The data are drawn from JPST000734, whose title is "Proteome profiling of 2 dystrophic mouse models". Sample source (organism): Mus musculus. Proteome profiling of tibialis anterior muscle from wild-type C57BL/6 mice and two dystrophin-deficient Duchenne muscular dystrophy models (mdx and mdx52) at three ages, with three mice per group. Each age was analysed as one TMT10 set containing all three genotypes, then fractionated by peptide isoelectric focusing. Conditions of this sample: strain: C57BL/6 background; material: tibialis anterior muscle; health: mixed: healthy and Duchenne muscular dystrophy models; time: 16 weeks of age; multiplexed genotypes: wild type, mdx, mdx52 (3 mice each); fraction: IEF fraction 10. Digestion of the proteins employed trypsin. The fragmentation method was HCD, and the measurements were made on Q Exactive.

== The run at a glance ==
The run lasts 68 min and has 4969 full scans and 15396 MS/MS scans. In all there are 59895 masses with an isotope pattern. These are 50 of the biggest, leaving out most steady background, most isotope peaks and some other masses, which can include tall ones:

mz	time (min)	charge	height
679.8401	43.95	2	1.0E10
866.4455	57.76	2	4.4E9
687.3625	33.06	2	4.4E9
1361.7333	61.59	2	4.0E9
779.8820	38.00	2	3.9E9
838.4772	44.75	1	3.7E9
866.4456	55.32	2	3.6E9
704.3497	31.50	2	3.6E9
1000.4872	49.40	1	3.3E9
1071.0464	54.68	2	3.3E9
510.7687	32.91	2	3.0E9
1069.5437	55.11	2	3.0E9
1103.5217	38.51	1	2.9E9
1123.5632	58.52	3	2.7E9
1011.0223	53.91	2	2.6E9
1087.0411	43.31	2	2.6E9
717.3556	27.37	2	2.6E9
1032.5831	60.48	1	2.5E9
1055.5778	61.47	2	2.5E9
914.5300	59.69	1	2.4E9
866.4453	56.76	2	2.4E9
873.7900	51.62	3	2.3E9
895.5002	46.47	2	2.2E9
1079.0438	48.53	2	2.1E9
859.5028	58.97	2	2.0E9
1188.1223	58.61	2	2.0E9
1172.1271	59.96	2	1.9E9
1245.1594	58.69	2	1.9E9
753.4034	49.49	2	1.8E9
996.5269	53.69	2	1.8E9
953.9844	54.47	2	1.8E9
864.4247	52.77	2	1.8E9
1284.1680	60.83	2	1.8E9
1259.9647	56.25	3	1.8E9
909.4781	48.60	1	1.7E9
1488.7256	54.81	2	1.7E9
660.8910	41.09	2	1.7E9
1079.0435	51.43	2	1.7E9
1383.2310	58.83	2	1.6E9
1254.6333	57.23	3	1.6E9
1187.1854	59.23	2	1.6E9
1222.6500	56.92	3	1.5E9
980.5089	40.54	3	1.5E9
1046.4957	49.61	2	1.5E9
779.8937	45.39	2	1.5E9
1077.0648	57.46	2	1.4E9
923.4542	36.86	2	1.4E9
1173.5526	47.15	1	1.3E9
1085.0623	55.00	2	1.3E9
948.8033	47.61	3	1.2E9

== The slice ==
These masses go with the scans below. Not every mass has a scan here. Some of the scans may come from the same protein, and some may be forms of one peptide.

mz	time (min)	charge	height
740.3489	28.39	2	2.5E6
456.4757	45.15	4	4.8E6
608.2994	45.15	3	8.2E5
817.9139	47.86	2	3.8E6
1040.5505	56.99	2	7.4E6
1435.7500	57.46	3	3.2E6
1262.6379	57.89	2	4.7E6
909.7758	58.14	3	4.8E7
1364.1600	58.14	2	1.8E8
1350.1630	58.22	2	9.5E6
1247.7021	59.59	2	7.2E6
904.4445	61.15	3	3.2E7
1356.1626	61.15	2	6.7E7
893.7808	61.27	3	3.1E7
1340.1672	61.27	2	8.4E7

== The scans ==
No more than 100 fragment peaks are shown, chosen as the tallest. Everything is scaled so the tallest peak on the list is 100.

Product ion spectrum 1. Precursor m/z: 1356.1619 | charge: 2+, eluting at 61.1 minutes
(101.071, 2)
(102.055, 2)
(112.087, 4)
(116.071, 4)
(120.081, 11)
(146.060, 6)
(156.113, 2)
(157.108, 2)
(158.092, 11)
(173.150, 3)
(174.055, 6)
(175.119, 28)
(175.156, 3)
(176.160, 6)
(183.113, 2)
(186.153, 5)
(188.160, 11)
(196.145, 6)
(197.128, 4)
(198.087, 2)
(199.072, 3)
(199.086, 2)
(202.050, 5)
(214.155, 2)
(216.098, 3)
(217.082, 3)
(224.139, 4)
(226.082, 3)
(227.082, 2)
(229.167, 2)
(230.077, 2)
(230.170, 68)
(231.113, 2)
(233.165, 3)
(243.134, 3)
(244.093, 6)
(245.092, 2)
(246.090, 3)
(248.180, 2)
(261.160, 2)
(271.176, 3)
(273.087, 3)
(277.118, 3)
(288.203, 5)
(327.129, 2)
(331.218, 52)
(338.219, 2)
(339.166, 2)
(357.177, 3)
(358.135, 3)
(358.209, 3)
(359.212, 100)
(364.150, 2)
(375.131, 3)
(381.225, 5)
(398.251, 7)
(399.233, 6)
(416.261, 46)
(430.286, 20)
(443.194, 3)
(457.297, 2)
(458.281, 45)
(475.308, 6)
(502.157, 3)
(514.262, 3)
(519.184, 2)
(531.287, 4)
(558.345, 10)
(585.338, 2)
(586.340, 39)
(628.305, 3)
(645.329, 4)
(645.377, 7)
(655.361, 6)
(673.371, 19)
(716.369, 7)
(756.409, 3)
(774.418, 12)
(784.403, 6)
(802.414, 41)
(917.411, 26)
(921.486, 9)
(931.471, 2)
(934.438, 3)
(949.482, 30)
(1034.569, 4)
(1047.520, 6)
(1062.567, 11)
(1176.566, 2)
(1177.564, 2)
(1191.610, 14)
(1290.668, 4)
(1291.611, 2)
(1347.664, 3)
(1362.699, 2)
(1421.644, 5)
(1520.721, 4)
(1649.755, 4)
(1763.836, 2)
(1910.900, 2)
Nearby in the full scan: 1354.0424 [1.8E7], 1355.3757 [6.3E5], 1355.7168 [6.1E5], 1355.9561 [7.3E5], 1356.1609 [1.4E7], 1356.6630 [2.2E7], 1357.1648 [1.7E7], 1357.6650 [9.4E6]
Fragment matches: {"101.071": "immonium Q", "102.055": "immonium E", "112.087": "immonium R-NH3", "120.081": "immonium F", "157.108": "y1-H2O", "158.092": "y1-NH3", "175.119": "y1", "198.087": "internal QS-H2O", "199.072": "internal SE-H2O", "216.098": "internal QS", "217.082": "internal SE", "226.082": "internal NE-H2O", "230.077": "internal ND", "230.170": "intact tag", "233.165": "internal FI-CO", "243.134": "internal IE", "244.093": "internal NE", "246.090": "internal MN", "261.160": "internal FI", "271.176": "y2-NH3", "277.118": "internal EF", "288.203": "y2", "331.218": "a1", "339.166": "internal NEI-H2O", "357.177": "internal NEI", "358.135": "internal NDQ", "359.212": "b1", "364.150": "internal SEF", "375.131": "internal MNE", "398.251": "y3-H2O", "399.233": "y3-NH3", "416.261": "y3", "430.286": "a2", "458.281": "b2", "514.262": "y4-NH3", "519.184": "internal W(diox)AND", "531.287": "y4", "558.345": "a3", "586.340": "b3", "628.305": "y5-NH3", "645.329": "y5", "645.377": "a4", "655.361": "b4-H2O", "673.371": "b4", "716.369": "y6", "774.418": "a5", "784.403": "b5-H2O", "802.414": "b5", "917.411": "y7-NH3", "921.486": "a6", "931.471": "b6-H2O", "934.438": "y7", "949.482": "b6", "1034.569": "a7", "1047.520": "y8", "1062.567": "b7", "1176.566": "y9", "1177.564": "y9 isotope", "1191.610": "b8", "1290.668": "b9", "1421.644": "y11", "1520.721": "y12", "1649.755": "y13"}
Suggested sequence: (tmt)-EVQSEFIEVMNEIW(diox)ANDQIR
Reliability: 0.90
Source protein: Trifunctional enzyme subunit alpha, mitochondrial (Hadha, Q8BMS1)

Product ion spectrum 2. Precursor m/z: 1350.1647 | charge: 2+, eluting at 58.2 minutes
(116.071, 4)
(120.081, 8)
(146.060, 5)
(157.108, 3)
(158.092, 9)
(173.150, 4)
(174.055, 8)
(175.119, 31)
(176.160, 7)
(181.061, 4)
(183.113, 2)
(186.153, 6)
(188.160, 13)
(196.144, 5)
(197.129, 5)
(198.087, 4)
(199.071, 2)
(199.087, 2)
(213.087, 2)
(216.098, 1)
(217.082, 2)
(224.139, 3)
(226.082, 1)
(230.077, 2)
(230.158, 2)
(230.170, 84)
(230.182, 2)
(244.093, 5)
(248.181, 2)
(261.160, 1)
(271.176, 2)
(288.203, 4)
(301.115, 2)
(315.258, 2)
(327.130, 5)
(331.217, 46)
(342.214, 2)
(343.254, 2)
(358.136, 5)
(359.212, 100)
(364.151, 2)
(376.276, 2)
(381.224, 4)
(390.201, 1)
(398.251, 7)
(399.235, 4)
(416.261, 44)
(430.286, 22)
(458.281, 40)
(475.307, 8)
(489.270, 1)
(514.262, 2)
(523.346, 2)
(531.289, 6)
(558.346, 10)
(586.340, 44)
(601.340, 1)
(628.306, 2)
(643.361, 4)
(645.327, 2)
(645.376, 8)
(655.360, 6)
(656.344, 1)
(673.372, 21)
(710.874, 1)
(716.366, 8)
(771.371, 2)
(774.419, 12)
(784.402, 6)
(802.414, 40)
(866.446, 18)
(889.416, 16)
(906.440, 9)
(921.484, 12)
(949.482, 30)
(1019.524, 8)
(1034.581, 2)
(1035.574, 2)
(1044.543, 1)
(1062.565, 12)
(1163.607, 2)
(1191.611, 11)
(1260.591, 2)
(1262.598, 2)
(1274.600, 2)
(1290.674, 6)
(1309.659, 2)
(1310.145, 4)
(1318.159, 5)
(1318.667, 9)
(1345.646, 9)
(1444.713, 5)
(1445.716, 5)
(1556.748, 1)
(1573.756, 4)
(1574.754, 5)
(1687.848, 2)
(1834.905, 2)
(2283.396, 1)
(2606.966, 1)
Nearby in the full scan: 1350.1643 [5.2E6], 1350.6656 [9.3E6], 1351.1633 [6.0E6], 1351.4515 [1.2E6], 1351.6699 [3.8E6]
Against scan 1, the neutral mass is about 11.99 Da lighter. Recurring here: scan 1's b8, b9, y1, y2, y3, y4, y5 and y6.
Fragment matches: {"120.081": "immonium F", "157.108": "y1-H2O", "158.092": "y1-NH3", "175.119": "y1", "198.087": "internal QS-H2O", "199.071": "internal SE-H2O", "216.098": "internal QS", "217.082": "internal SE", "226.082": "internal NE-H2O", "230.077": "internal ND", "230.170": "intact tag", "244.093": "internal NE", "261.160": "internal FI", "271.176": "y2-NH3", "288.203": "y2", "301.115": "internal AND", "331.217": "a1", "358.136": "internal NDQ", "359.212": "b1", "364.151": "internal SEF", "390.201": "internal EFI", "398.251": "y3-H2O", "399.235": "y3-NH3", "416.261": "y3", "430.286": "a2", "458.281": "b2", "489.270": "internal FIEV", "514.262": "y4-NH3", "531.289": "y4", "558.346": "a3", "586.340": "b3", "628.306": "y5-NH3", "645.327": "y5", "645.376": "a4", "655.360": "b4-H2O", "656.344": "b4-NH3", "673.372": "b4", "716.366": "y6", "774.419": "a5", "784.402": "b5-H2O", "802.414": "b5", "889.416": "y7-NH3", "906.440": "y7", "921.484": "a6", "949.482": "b6", "1019.524": "y8", "1062.565": "b7", "1163.607": "a8", "1191.611": "b8", "1290.674": "b9", "1318.159": "prec-CH4SO 2+", "1318.667": "prec-CH4SO 2+ isotope", "1345.646": "y11-CH4SO", "1444.713": "y12-CH4SO", "1445.716": "y12-CH4SO isotope", "1573.756": "y13-CH4SO", "1574.754": "y13-CH4SO isotope"}
Suggested sequence: (tmt)-EVQSEFIEVM(ox)NEIW(kyn)ANDQIR
Reliability: 0.90
Source protein: Trifunctional enzyme subunit alpha, mitochondrial (Hadha, Q8BMS1)

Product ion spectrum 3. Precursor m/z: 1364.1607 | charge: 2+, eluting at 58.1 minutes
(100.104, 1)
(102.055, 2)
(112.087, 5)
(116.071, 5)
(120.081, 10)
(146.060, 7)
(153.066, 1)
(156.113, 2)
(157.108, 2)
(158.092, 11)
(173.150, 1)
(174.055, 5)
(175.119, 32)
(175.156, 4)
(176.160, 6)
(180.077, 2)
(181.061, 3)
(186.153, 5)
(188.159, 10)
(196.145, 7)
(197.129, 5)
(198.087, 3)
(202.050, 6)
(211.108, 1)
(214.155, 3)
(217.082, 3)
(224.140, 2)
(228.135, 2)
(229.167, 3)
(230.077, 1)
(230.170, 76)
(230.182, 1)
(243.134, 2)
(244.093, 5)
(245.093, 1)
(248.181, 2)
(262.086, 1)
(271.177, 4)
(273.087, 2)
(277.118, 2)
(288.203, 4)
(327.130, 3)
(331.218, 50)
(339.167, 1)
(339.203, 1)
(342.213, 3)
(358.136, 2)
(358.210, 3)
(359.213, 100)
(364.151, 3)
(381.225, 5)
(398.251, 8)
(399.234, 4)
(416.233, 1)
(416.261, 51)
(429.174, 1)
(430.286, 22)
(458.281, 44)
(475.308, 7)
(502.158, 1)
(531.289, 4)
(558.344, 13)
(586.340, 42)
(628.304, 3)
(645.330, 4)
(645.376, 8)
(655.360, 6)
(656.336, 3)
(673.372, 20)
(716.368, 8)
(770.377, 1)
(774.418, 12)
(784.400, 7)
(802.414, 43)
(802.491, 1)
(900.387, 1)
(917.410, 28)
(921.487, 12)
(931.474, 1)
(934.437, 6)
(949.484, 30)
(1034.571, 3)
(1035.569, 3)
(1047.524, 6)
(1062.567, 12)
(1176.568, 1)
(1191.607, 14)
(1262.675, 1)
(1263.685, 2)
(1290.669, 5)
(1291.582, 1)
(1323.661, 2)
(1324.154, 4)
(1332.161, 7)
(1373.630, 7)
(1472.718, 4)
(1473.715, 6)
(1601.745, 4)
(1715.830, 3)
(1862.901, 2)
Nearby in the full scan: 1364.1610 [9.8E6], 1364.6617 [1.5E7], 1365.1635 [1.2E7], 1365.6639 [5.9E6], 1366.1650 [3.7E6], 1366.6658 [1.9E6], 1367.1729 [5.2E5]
Compared with scan 1, this peptide measures about 16.00 Da heavier. Recurring here: scan 1's y2, y3, y4, y5, y6, y7, y8 and y9.
Fragment matches: {"102.055": "immonium E", "112.087": "immonium R-NH3", "120.081": "immonium F", "157.108": "y1-H2O", "158.092": "y1-NH3", "175.119": "y1", "217.082": "internal SE", "228.135": "internal VQ", "230.077": "internal ND", "230.170": "intact tag", "243.134": "internal IE", "244.093": "internal NE", "262.086": "internal M(ox)N", "271.177": "y2-NH3", "277.118": "internal EF", "288.203": "y2", "331.218": "a1", "358.136": "internal NDQ", "359.213": "b1", "364.151": "internal SEF", "398.251": "y3-H2O", "399.234": "y3-NH3", "416.261": "y3", "429.174": "internal ANDQ", "430.286": "a2", "458.281": "b2", "531.289": "y4", "558.344": "a3", "586.340": "b3", "628.304": "y5-NH3", "645.330": "y5", "645.376": "a4", "655.360": "b4-H2O", "673.372": "b4", "716.368": "y6", "774.418": "a5", "784.400": "b5-H2O", "802.414": "b5", "917.410": "y7-NH3", "921.487": "a6", "931.474": "b6-H2O", "934.437": "y7", "949.484": "b6", "1034.571": "a7", "1035.569": "a7 isotope", "1047.524": "y8", "1062.567": "b7", "1176.568": "y9", "1191.607": "b8", "1262.675": "a9", "1290.669": "b9", "1332.161": "prec-CH4SO 2+", "1472.718": "y12-CH4SO", "1473.715": "y12-CH4SO isotope", "1601.745": "y13-CH4SO"}
Suggested sequence: (tmt)-EVQSEFIEVM(ox)NEIW(diox)ANDQIR
Reliability: 0.90
Source protein: Trifunctional enzyme subunit alpha, mitochondrial (Hadha, Q8BMS1)

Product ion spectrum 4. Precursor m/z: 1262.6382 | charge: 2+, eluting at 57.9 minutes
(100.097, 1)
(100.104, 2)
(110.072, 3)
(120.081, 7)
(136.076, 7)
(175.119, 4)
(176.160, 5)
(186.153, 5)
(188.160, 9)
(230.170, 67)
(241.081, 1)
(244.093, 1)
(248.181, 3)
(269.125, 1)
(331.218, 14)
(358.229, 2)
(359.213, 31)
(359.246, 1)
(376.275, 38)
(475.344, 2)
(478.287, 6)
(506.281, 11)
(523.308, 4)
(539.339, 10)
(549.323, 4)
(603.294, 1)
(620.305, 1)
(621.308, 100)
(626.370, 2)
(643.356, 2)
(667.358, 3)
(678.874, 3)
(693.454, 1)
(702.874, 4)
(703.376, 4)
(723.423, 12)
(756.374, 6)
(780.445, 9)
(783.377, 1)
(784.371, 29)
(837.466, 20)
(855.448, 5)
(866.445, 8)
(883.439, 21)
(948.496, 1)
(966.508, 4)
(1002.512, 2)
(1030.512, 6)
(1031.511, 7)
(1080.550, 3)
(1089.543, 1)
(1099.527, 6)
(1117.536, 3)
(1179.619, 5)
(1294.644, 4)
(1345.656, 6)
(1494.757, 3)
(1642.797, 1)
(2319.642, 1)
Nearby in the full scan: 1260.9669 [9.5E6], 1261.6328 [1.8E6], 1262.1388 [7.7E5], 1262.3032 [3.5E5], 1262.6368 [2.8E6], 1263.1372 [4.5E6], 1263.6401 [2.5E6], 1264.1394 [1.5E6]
Fragment matches: {"120.081": "immonium F", "136.076": "immonium Y", "230.170": "intact tag", "244.093": "internal NE", "331.218": "a1", "359.213": "b1", "359.246": "y1-NH3", "376.275": "y1", "478.287": "a2", "506.281": "b2", "539.339": "y2", "603.294": "b3-H2O", "621.308": "b3", "626.370": "y3", "723.423": "y4", "756.374": "a4", "780.445": "y5", "784.371": "b4", "837.466": "y6", "855.448": "a5", "883.439": "b5", "948.496": "y7-H2O", "966.508": "y7", "1002.512": "a6", "1030.512": "b6", "1031.511": "b6 isotope", "1080.550": "y8", "1089.543": "a7", "1099.527": "b7-H2O", "1117.536": "b7", "1179.619": "y9", "1294.644": "y10", "1345.656": "b9", "1494.757": "y12"}
Suggested sequence: (tmt)-EFDYVFSIDVNEGGPSYK(tmt)
Reliability: 0.99
Source protein: Phospholipase A-2-activating protein (Plaa, P27612)

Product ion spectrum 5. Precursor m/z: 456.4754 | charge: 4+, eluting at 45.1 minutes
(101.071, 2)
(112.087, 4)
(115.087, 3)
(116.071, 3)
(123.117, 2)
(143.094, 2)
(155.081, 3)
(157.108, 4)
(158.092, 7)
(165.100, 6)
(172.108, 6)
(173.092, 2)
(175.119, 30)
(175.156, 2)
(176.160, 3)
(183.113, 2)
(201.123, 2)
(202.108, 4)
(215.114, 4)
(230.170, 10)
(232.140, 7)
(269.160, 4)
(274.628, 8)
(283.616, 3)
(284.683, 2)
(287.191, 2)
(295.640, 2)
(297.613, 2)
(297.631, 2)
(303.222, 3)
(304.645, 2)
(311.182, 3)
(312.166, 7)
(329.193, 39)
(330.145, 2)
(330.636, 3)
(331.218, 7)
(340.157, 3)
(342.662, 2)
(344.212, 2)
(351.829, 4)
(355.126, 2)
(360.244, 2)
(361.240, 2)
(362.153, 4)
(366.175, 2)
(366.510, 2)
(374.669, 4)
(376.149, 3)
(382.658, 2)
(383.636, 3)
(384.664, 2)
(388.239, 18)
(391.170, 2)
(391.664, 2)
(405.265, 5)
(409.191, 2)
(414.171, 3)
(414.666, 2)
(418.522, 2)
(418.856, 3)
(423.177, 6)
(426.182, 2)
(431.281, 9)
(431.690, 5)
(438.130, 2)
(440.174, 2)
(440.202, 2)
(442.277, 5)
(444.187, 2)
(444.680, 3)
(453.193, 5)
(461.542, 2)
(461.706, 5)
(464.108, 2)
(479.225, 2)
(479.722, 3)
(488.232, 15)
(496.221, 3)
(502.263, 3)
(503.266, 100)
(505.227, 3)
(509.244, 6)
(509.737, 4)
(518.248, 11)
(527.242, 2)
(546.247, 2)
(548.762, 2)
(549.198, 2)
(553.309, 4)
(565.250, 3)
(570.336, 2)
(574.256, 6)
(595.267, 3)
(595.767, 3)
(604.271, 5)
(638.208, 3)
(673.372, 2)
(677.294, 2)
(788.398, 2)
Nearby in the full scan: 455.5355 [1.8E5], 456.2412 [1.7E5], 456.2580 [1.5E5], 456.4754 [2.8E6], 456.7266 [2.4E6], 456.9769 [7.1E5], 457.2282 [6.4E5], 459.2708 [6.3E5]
Fragment matches: {"101.071": "immonium Q", "112.087": "immonium R-NH3", "155.081": "internal PG", "157.108": "y1-H2O", "158.092": "y1-NH3", "165.100": "y3 2+", "175.119": "y1", "215.114": "y2-NH3", "230.170": "intact tag", "232.140": "y2", "303.222": "a1", "311.182": "y3-H2O", "312.166": "y3-NH3", "329.193": "y3", "331.218": "b1", "360.244": "a2", "388.239": "b2", "442.277": "y4", "453.193": "y8-NH3 2+", "461.706": "y8 2+", "503.266": "b3", "509.244": "y9-H2O 2+", "509.737": "y9-NH3 2+", "518.248": "y9 2+", "553.309": "y5-NH3", "570.336": "y5", "595.267": "y11-H2O 2+", "595.767": "y11-H2O 2+ isotope", "604.271": "y11 2+", "673.372": "b5", "788.398": "b6"}
Suggested sequence: (tmt)-TGDLGDINAEQLPGR and a calcium ion in place of two protons (+37.947 Da), position not fixed by the fragments
Reliability: 0.90
Source protein: Phospholipase A-2-activating protein (Plaa, P27612)

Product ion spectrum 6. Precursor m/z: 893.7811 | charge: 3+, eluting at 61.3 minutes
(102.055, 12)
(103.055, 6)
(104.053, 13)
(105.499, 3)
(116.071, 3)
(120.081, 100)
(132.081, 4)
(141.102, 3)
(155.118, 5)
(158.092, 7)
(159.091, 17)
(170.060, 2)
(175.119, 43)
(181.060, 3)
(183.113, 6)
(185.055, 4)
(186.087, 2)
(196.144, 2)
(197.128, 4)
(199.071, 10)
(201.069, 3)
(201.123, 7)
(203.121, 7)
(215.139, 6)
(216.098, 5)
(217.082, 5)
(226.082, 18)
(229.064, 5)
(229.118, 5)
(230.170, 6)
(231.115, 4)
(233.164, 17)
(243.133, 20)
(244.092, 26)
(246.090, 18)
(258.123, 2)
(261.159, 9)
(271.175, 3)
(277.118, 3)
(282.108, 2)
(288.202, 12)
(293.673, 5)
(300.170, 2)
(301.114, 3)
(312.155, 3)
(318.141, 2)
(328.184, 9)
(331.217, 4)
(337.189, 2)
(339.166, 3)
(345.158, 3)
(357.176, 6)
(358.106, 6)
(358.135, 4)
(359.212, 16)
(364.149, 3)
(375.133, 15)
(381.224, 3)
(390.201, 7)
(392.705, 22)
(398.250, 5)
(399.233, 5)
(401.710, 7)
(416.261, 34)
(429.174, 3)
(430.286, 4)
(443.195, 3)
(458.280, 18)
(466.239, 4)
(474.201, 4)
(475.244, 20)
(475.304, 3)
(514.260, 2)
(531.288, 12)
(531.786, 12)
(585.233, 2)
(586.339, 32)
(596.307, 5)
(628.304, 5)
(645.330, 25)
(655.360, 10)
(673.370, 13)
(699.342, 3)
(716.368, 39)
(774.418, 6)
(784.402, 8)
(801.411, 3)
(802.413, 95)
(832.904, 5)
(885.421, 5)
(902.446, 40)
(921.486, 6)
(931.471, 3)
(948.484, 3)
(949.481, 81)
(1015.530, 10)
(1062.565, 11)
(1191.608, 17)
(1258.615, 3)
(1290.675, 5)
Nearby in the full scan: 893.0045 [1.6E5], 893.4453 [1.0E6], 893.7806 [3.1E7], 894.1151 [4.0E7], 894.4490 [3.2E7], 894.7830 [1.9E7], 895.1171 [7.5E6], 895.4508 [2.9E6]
Against scan 1, this peptide measures about 31.99 Da lighter. The peaks in common include scan 1's b8, b9, y1, y2, y3, y4, y5 and y6. Moved by the same mass: that scan's y7 to 902.446, y8 to 1015.530.
Fragment matches: {"102.055": "immonium E", "104.053": "immonium M", "120.081": "immonium F", "158.092": "y1-NH3", "159.091": "immonium W", "175.119": "y1", "186.087": "internal AN", "199.071": "internal SE-H2O", "201.123": "internal EV-CO", "203.121": "internal VM-CO", "215.139": "internal IE-CO", "216.098": "internal QS", "217.082": "internal SE", "226.082": "internal NE-H2O", "229.118": "internal EV", "230.170": "intact tag", "231.115": "internal VM", "233.164": "internal FI-CO", "243.133": "internal IE", "244.092": "internal NE", "246.090": "internal MN", "258.123": "internal WA", "261.159": "internal FI", "271.175": "y2-NH3", "277.118": "internal EF", "288.202": "y2", "300.170": "internal IW", "301.114": "internal AND", "331.217": "a1", "339.166": "internal NEI-H2O", "345.158": "internal VMN", "357.176": "internal NEI", "358.135": "internal NDQ", "359.212": "b1", "364.149": "internal SEF", "375.133": "internal MNE", "390.201": "internal EFI", "398.250": "y3-H2O", "399.233": "y3-NH3", "416.261": "y3", "429.174": "internal ANDQ", "430.286": "a2", "458.280": "b2", "474.201": "internal EVMN", "514.260": "y4-NH3", "531.288": "y4", "586.339": "b3", "628.304": "y5-NH3", "645.330": "y5", "655.360": "b4-H2O", "673.370": "b4", "699.342": "y6-NH3", "716.368": "y6", "774.418": "a5", "784.402": "b5-H2O", "802.413": "b5", "885.421": "y7-NH3", "902.446": "y7", "921.486": "a6", "931.471": "b6-H2O", "949.481": "b6", "1015.530": "y8", "1062.565": "b7", "1191.608": "b8", "1258.615": "y10", "1290.675": "b9"}
Suggested sequence: (tmt)-EVQSEFIEVMNEIWANDQIR
Reliability: 0.99
Source protein: Trifunctional enzyme subunit alpha, mitochondrial (Hadha, Q8BMS1)

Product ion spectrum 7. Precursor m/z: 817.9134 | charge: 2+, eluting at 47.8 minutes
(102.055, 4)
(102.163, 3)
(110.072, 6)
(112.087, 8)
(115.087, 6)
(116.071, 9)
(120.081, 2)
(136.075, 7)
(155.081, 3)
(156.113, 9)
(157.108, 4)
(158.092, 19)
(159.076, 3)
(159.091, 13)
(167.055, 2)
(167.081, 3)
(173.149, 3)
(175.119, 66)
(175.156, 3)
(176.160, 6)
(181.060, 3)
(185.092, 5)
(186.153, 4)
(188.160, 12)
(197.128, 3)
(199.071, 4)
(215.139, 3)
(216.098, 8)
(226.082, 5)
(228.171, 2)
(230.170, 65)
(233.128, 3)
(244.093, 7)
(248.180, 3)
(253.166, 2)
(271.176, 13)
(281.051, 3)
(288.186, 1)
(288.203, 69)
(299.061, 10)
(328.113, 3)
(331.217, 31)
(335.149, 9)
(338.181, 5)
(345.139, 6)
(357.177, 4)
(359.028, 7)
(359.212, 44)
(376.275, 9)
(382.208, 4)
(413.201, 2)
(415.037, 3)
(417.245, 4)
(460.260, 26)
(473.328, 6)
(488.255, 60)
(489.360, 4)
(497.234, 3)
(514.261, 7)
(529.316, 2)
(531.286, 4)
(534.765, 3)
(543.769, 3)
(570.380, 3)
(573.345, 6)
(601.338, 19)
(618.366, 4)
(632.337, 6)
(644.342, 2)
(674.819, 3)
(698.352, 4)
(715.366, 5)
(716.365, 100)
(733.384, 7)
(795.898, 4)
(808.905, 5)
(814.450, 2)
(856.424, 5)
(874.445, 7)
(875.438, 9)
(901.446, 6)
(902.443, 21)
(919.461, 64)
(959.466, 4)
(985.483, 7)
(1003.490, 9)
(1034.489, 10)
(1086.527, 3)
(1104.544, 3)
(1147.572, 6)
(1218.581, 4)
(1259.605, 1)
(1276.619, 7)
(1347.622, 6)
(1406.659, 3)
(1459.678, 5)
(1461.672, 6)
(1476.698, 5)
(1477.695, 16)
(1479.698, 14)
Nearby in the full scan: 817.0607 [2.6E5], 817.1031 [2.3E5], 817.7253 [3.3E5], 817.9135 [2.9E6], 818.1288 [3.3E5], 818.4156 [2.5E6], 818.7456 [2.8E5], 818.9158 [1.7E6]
Fragment matches: {"102.055": "immonium E", "112.087": "immonium R-NH3", "157.108": "y1-H2O", "158.092": "y1-NH3", "159.091": "immonium W", "175.119": "y1", "216.098": "internal TN", "226.082": "internal NE-H2O", "230.170": "intact tag", "244.093": "internal NE", "271.176": "y2-NH3", "288.203": "y2", "331.217": "a1", "345.139": "internal TNE", "357.177": "internal NEL", "359.212": "b1", "417.245": "y3", "460.260": "a2", "488.255": "b2", "514.261": "y4-NH3", "531.286": "y4", "573.345": "a3", "601.338": "b3", "632.337": "y5", "698.352": "b4-H2O", "715.366": "y6-H2O", "716.365": "b4", "733.384": "y6", "808.905": "prec-H2O 2+", "874.445": "a5", "901.446": "y7-H2O", "902.443": "b5", "919.461": "y7", "985.483": "b6-H2O", "1003.490": "b6", "1034.489": "y8", "1086.527": "b7-H2O", "1104.544": "b7", "1147.572": "y9", "1218.581": "b8", "1276.619": "y10", "1347.622": "b9"}
Suggested sequence: (tmt)-EEIDWTTNELR
Reliability: 0.99
Source protein: Syntaxin-6 (Stx6, Q9JKK1)

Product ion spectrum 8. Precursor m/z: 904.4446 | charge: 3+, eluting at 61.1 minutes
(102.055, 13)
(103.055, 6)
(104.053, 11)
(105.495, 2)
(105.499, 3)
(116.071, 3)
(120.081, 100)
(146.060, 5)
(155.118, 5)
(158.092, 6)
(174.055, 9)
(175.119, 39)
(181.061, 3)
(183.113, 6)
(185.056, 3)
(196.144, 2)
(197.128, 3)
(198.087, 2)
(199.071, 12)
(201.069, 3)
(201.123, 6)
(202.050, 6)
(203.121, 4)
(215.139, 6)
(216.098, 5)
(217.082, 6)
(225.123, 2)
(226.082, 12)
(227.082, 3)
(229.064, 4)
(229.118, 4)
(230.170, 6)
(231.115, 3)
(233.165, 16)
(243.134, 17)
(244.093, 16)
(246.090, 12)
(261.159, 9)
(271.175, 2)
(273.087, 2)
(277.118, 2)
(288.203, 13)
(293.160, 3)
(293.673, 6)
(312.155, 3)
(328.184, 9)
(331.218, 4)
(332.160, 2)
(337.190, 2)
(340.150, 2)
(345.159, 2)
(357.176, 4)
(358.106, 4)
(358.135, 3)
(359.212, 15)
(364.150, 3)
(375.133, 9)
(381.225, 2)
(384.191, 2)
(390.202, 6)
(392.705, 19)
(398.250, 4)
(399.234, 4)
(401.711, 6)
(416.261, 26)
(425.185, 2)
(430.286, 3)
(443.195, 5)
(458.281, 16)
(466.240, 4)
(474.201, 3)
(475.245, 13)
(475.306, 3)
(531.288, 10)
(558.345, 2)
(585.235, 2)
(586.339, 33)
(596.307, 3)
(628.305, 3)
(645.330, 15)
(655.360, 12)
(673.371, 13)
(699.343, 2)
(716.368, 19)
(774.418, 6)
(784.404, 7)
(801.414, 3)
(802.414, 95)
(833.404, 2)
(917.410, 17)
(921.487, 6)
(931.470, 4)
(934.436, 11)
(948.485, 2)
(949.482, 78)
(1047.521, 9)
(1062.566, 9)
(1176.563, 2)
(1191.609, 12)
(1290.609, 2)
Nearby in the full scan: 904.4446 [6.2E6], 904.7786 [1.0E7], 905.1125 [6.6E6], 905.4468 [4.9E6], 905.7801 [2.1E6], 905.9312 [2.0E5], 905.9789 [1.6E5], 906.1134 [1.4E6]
The same neutral mass as scan 1, in a different charge state and at about the same time. Recurring here: scan 1's y2, y3, y4, y5, y6, y7, y8 and y9.
Fragment matches: {"102.055": "immonium E", "104.053": "immonium M", "120.081": "immonium F", "158.092": "y1-NH3", "175.119": "y1", "198.087": "internal QS-H2O", "199.071": "internal SE-H2O", "201.123": "internal EV-CO", "203.121": "internal VM-CO", "215.139": "internal IE-CO", "216.098": "internal QS", "217.082": "internal SE", "225.123": "internal IE-H2O", "226.082": "internal NE-H2O", "229.118": "internal EV", "230.170": "intact tag", "231.115": "internal VM", "233.165": "internal FI-CO", "243.134": "internal IE", "244.093": "internal NE", "246.090": "internal MN", "261.159": "internal FI", "271.175": "y2-NH3", "277.118": "internal EF", "288.203": "y2", "331.218": "a1", "332.160": "internal IW(diox)", "345.159": "internal VMN", "357.176": "internal NEI", "358.135": "internal NDQ", "359.212": "b1", "364.150": "internal SEF", "375.133": "internal MNE", "390.202": "internal EFI", "398.250": "y3-H2O", "399.234": "y3-NH3", "416.261": "y3", "430.286": "a2", "458.281": "b2", "474.201": "internal EVMN", "531.288": "y4", "558.345": "a3", "586.339": "b3", "628.305": "y5-NH3", "645.330": "y5", "655.360": "b4-H2O", "673.371": "b4", "699.343": "y6-NH3", "716.368": "y6", "774.418": "a5", "784.404": "b5-H2O", "802.414": "b5", "917.410": "y7-NH3", "921.487": "a6", "931.470": "b6-H2O", "934.436": "y7", "949.482": "b6", "1047.521": "y8", "1062.566": "b7", "1176.563": "y9", "1191.609": "b8", "1290.609": "y10"}
Suggested sequence: (tmt)-EVQSEFIEVMNEIW(diox)ANDQIR
Reliability: 0.90
Source protein: Trifunctional enzyme subunit alpha, mitochondrial (Hadha, Q8BMS1)

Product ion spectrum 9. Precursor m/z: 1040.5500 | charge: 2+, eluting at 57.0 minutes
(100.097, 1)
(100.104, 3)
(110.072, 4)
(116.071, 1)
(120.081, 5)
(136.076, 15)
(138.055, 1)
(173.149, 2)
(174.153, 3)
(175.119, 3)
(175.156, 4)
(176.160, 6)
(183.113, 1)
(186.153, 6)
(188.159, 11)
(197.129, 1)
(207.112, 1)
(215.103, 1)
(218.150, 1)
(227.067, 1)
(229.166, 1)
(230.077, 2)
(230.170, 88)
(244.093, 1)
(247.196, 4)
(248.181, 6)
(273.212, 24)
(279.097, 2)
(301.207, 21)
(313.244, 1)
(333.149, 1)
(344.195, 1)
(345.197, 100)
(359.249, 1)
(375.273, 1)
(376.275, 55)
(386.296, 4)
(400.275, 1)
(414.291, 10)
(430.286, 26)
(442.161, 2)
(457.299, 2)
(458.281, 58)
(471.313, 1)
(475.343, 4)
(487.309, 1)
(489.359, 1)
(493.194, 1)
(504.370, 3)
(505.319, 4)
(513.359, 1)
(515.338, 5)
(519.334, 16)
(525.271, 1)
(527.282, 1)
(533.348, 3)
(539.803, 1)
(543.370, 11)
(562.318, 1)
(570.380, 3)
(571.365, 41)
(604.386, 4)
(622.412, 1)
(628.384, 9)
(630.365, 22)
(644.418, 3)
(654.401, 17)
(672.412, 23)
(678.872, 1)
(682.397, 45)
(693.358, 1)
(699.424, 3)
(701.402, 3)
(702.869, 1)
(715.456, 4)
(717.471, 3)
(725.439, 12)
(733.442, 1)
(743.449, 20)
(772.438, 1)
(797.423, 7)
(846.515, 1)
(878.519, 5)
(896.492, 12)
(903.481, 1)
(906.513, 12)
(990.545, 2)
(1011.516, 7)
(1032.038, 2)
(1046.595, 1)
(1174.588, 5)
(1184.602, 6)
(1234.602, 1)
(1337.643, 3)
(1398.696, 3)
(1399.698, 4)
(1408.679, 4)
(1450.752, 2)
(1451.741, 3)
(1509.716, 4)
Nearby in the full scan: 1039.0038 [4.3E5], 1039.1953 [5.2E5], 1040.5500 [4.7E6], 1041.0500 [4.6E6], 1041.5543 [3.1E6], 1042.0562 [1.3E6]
Fragment matches: {"136.076": "immonium Y", "215.103": "internal DV", "230.170": "intact tag", "279.097": "internal YD", "345.197": "b1", "359.249": "y1-NH3", "376.275": "y1", "430.286": "a2", "442.161": "internal YYD", "458.281": "b2", "493.194": "internal YDVD", "519.334": "y2", "543.370": "a3", "571.365": "b3", "644.418": "a4", "654.401": "b4-H2O", "672.412": "b4", "682.397": "y3", "715.456": "a5", "725.439": "b5-H2O", "743.449": "b5", "797.423": "y4", "878.519": "a6", "896.492": "y5", "906.513": "b6", "1011.516": "y6", "1032.038": "prec-NH3 2+", "1174.588": "y7", "1184.602": "b8", "1337.643": "y8", "1398.696": "b10", "1399.698": "b10 isotope", "1408.679": "y9", "1509.716": "y10"}
Suggested sequence: (tmt)-DLLTAYYDVDYE(me)K(tmt)
Reliability: 0.80
Source protein: Protein disulfide-isomerase A3 (Pdia3, P27773), if the peptide is right

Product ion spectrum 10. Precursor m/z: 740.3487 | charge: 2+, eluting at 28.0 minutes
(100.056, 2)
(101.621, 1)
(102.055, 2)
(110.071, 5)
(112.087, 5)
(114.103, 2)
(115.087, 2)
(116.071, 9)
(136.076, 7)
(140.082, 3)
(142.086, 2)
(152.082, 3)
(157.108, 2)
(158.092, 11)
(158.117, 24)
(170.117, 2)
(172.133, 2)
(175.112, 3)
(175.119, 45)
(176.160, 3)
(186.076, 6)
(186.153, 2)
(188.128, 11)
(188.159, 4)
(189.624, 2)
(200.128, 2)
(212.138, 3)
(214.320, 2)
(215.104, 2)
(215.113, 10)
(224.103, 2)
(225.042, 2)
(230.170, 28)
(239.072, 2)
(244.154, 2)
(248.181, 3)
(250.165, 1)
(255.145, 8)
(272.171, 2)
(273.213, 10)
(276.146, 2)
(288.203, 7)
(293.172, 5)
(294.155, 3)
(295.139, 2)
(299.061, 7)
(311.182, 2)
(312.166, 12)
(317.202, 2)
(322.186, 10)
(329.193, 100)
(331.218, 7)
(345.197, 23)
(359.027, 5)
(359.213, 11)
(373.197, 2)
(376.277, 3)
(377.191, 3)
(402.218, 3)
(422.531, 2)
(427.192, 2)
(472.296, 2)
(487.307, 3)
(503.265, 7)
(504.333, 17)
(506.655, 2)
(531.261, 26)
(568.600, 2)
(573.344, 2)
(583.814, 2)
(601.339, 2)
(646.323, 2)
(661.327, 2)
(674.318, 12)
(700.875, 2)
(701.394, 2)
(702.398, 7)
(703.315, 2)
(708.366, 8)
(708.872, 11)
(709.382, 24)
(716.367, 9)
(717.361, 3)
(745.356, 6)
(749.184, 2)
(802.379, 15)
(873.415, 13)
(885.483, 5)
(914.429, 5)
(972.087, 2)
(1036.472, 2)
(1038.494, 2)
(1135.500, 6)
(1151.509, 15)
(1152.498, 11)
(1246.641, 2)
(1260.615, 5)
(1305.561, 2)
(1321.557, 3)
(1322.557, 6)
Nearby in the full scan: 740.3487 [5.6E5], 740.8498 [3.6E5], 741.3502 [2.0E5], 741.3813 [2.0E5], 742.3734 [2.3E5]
Fragment matches: {"102.055": "immonium E", "112.087": "immonium R-NH3", "136.076": "immonium Y", "157.108": "y1-H2O", "158.092": "y1-NH3", "175.119": "y1", "215.104": "internal E(me)A", "230.170": "intact tag", "255.145": "y2-NH3", "272.171": "y2", "311.182": "y3-H2O", "312.166": "y3-NH3", "317.202": "a1", "329.193": "y3", "345.197": "b1", "402.218": "b2", "427.192": "y4-NH3", "503.265": "a3", "531.261": "b3", "646.323": "a4", "674.318": "b4", "717.361": "a5", "745.356": "b5", "802.379": "b6", "873.415": "b7", "1036.472": "b8", "1135.500": "y11", "1151.509": "b9"}
Suggested sequence: (tmt)-DGEE(me)AGAYDGPR
Reliability: 0.90
Source protein: Protein disulfide-isomerase A3 (Pdia3, P27773)

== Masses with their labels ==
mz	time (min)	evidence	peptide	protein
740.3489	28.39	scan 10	(tmt)-DGEE(me)AGAYDGPR	Pdia3
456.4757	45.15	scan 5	(tmt)-TGDLGDINAEQLPGR + a calcium ion in place of two protons (+37.947 Da) (site open)	Plaa
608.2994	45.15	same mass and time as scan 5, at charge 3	(tmt)-TGDLGDINAEQLPGR with a calcium ion in place of two protons (+37.947 Da) (unlocalised)	Plaa
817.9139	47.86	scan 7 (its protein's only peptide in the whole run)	(tmt)-EEIDWTTNELR	Stx6 (rests on one peptide)
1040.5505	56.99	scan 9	(tmt)-DLLTAYYDVDYE(me)K(tmt) (uncertain)	Pdia3, if the peptide is right
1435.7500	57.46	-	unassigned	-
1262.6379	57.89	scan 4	(tmt)-EFDYVFSIDVNEGGPSYK(tmt)	Plaa
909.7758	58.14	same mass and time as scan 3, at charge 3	(tmt)-EVQSEFIEVM(ox)NEIW(diox)ANDQIR	Hadha
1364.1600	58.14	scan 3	(tmt)-EVQSEFIEVM(ox)NEIW(diox)ANDQIR	Hadha
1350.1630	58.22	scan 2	(tmt)-EVQSEFIEVM(ox)NEIW(kyn)ANDQIR	Hadha
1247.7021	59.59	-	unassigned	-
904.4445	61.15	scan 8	(tmt)-EVQSEFIEVMNEIW(diox)ANDQIR	Hadha
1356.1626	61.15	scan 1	(tmt)-EVQSEFIEVMNEIW(diox)ANDQIR	Hadha
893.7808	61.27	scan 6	(tmt)-EVQSEFIEVMNEIWANDQIR	Hadha
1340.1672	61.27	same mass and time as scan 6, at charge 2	(tmt)-EVQSEFIEVMNEIWANDQIR	Hadha

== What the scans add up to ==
- Scans 4 and 5: 2 peptides of Phospholipase A-2-activating protein (Plaa, P27612). These scans cover residues 326-340 and 400-417 of its 794 residues.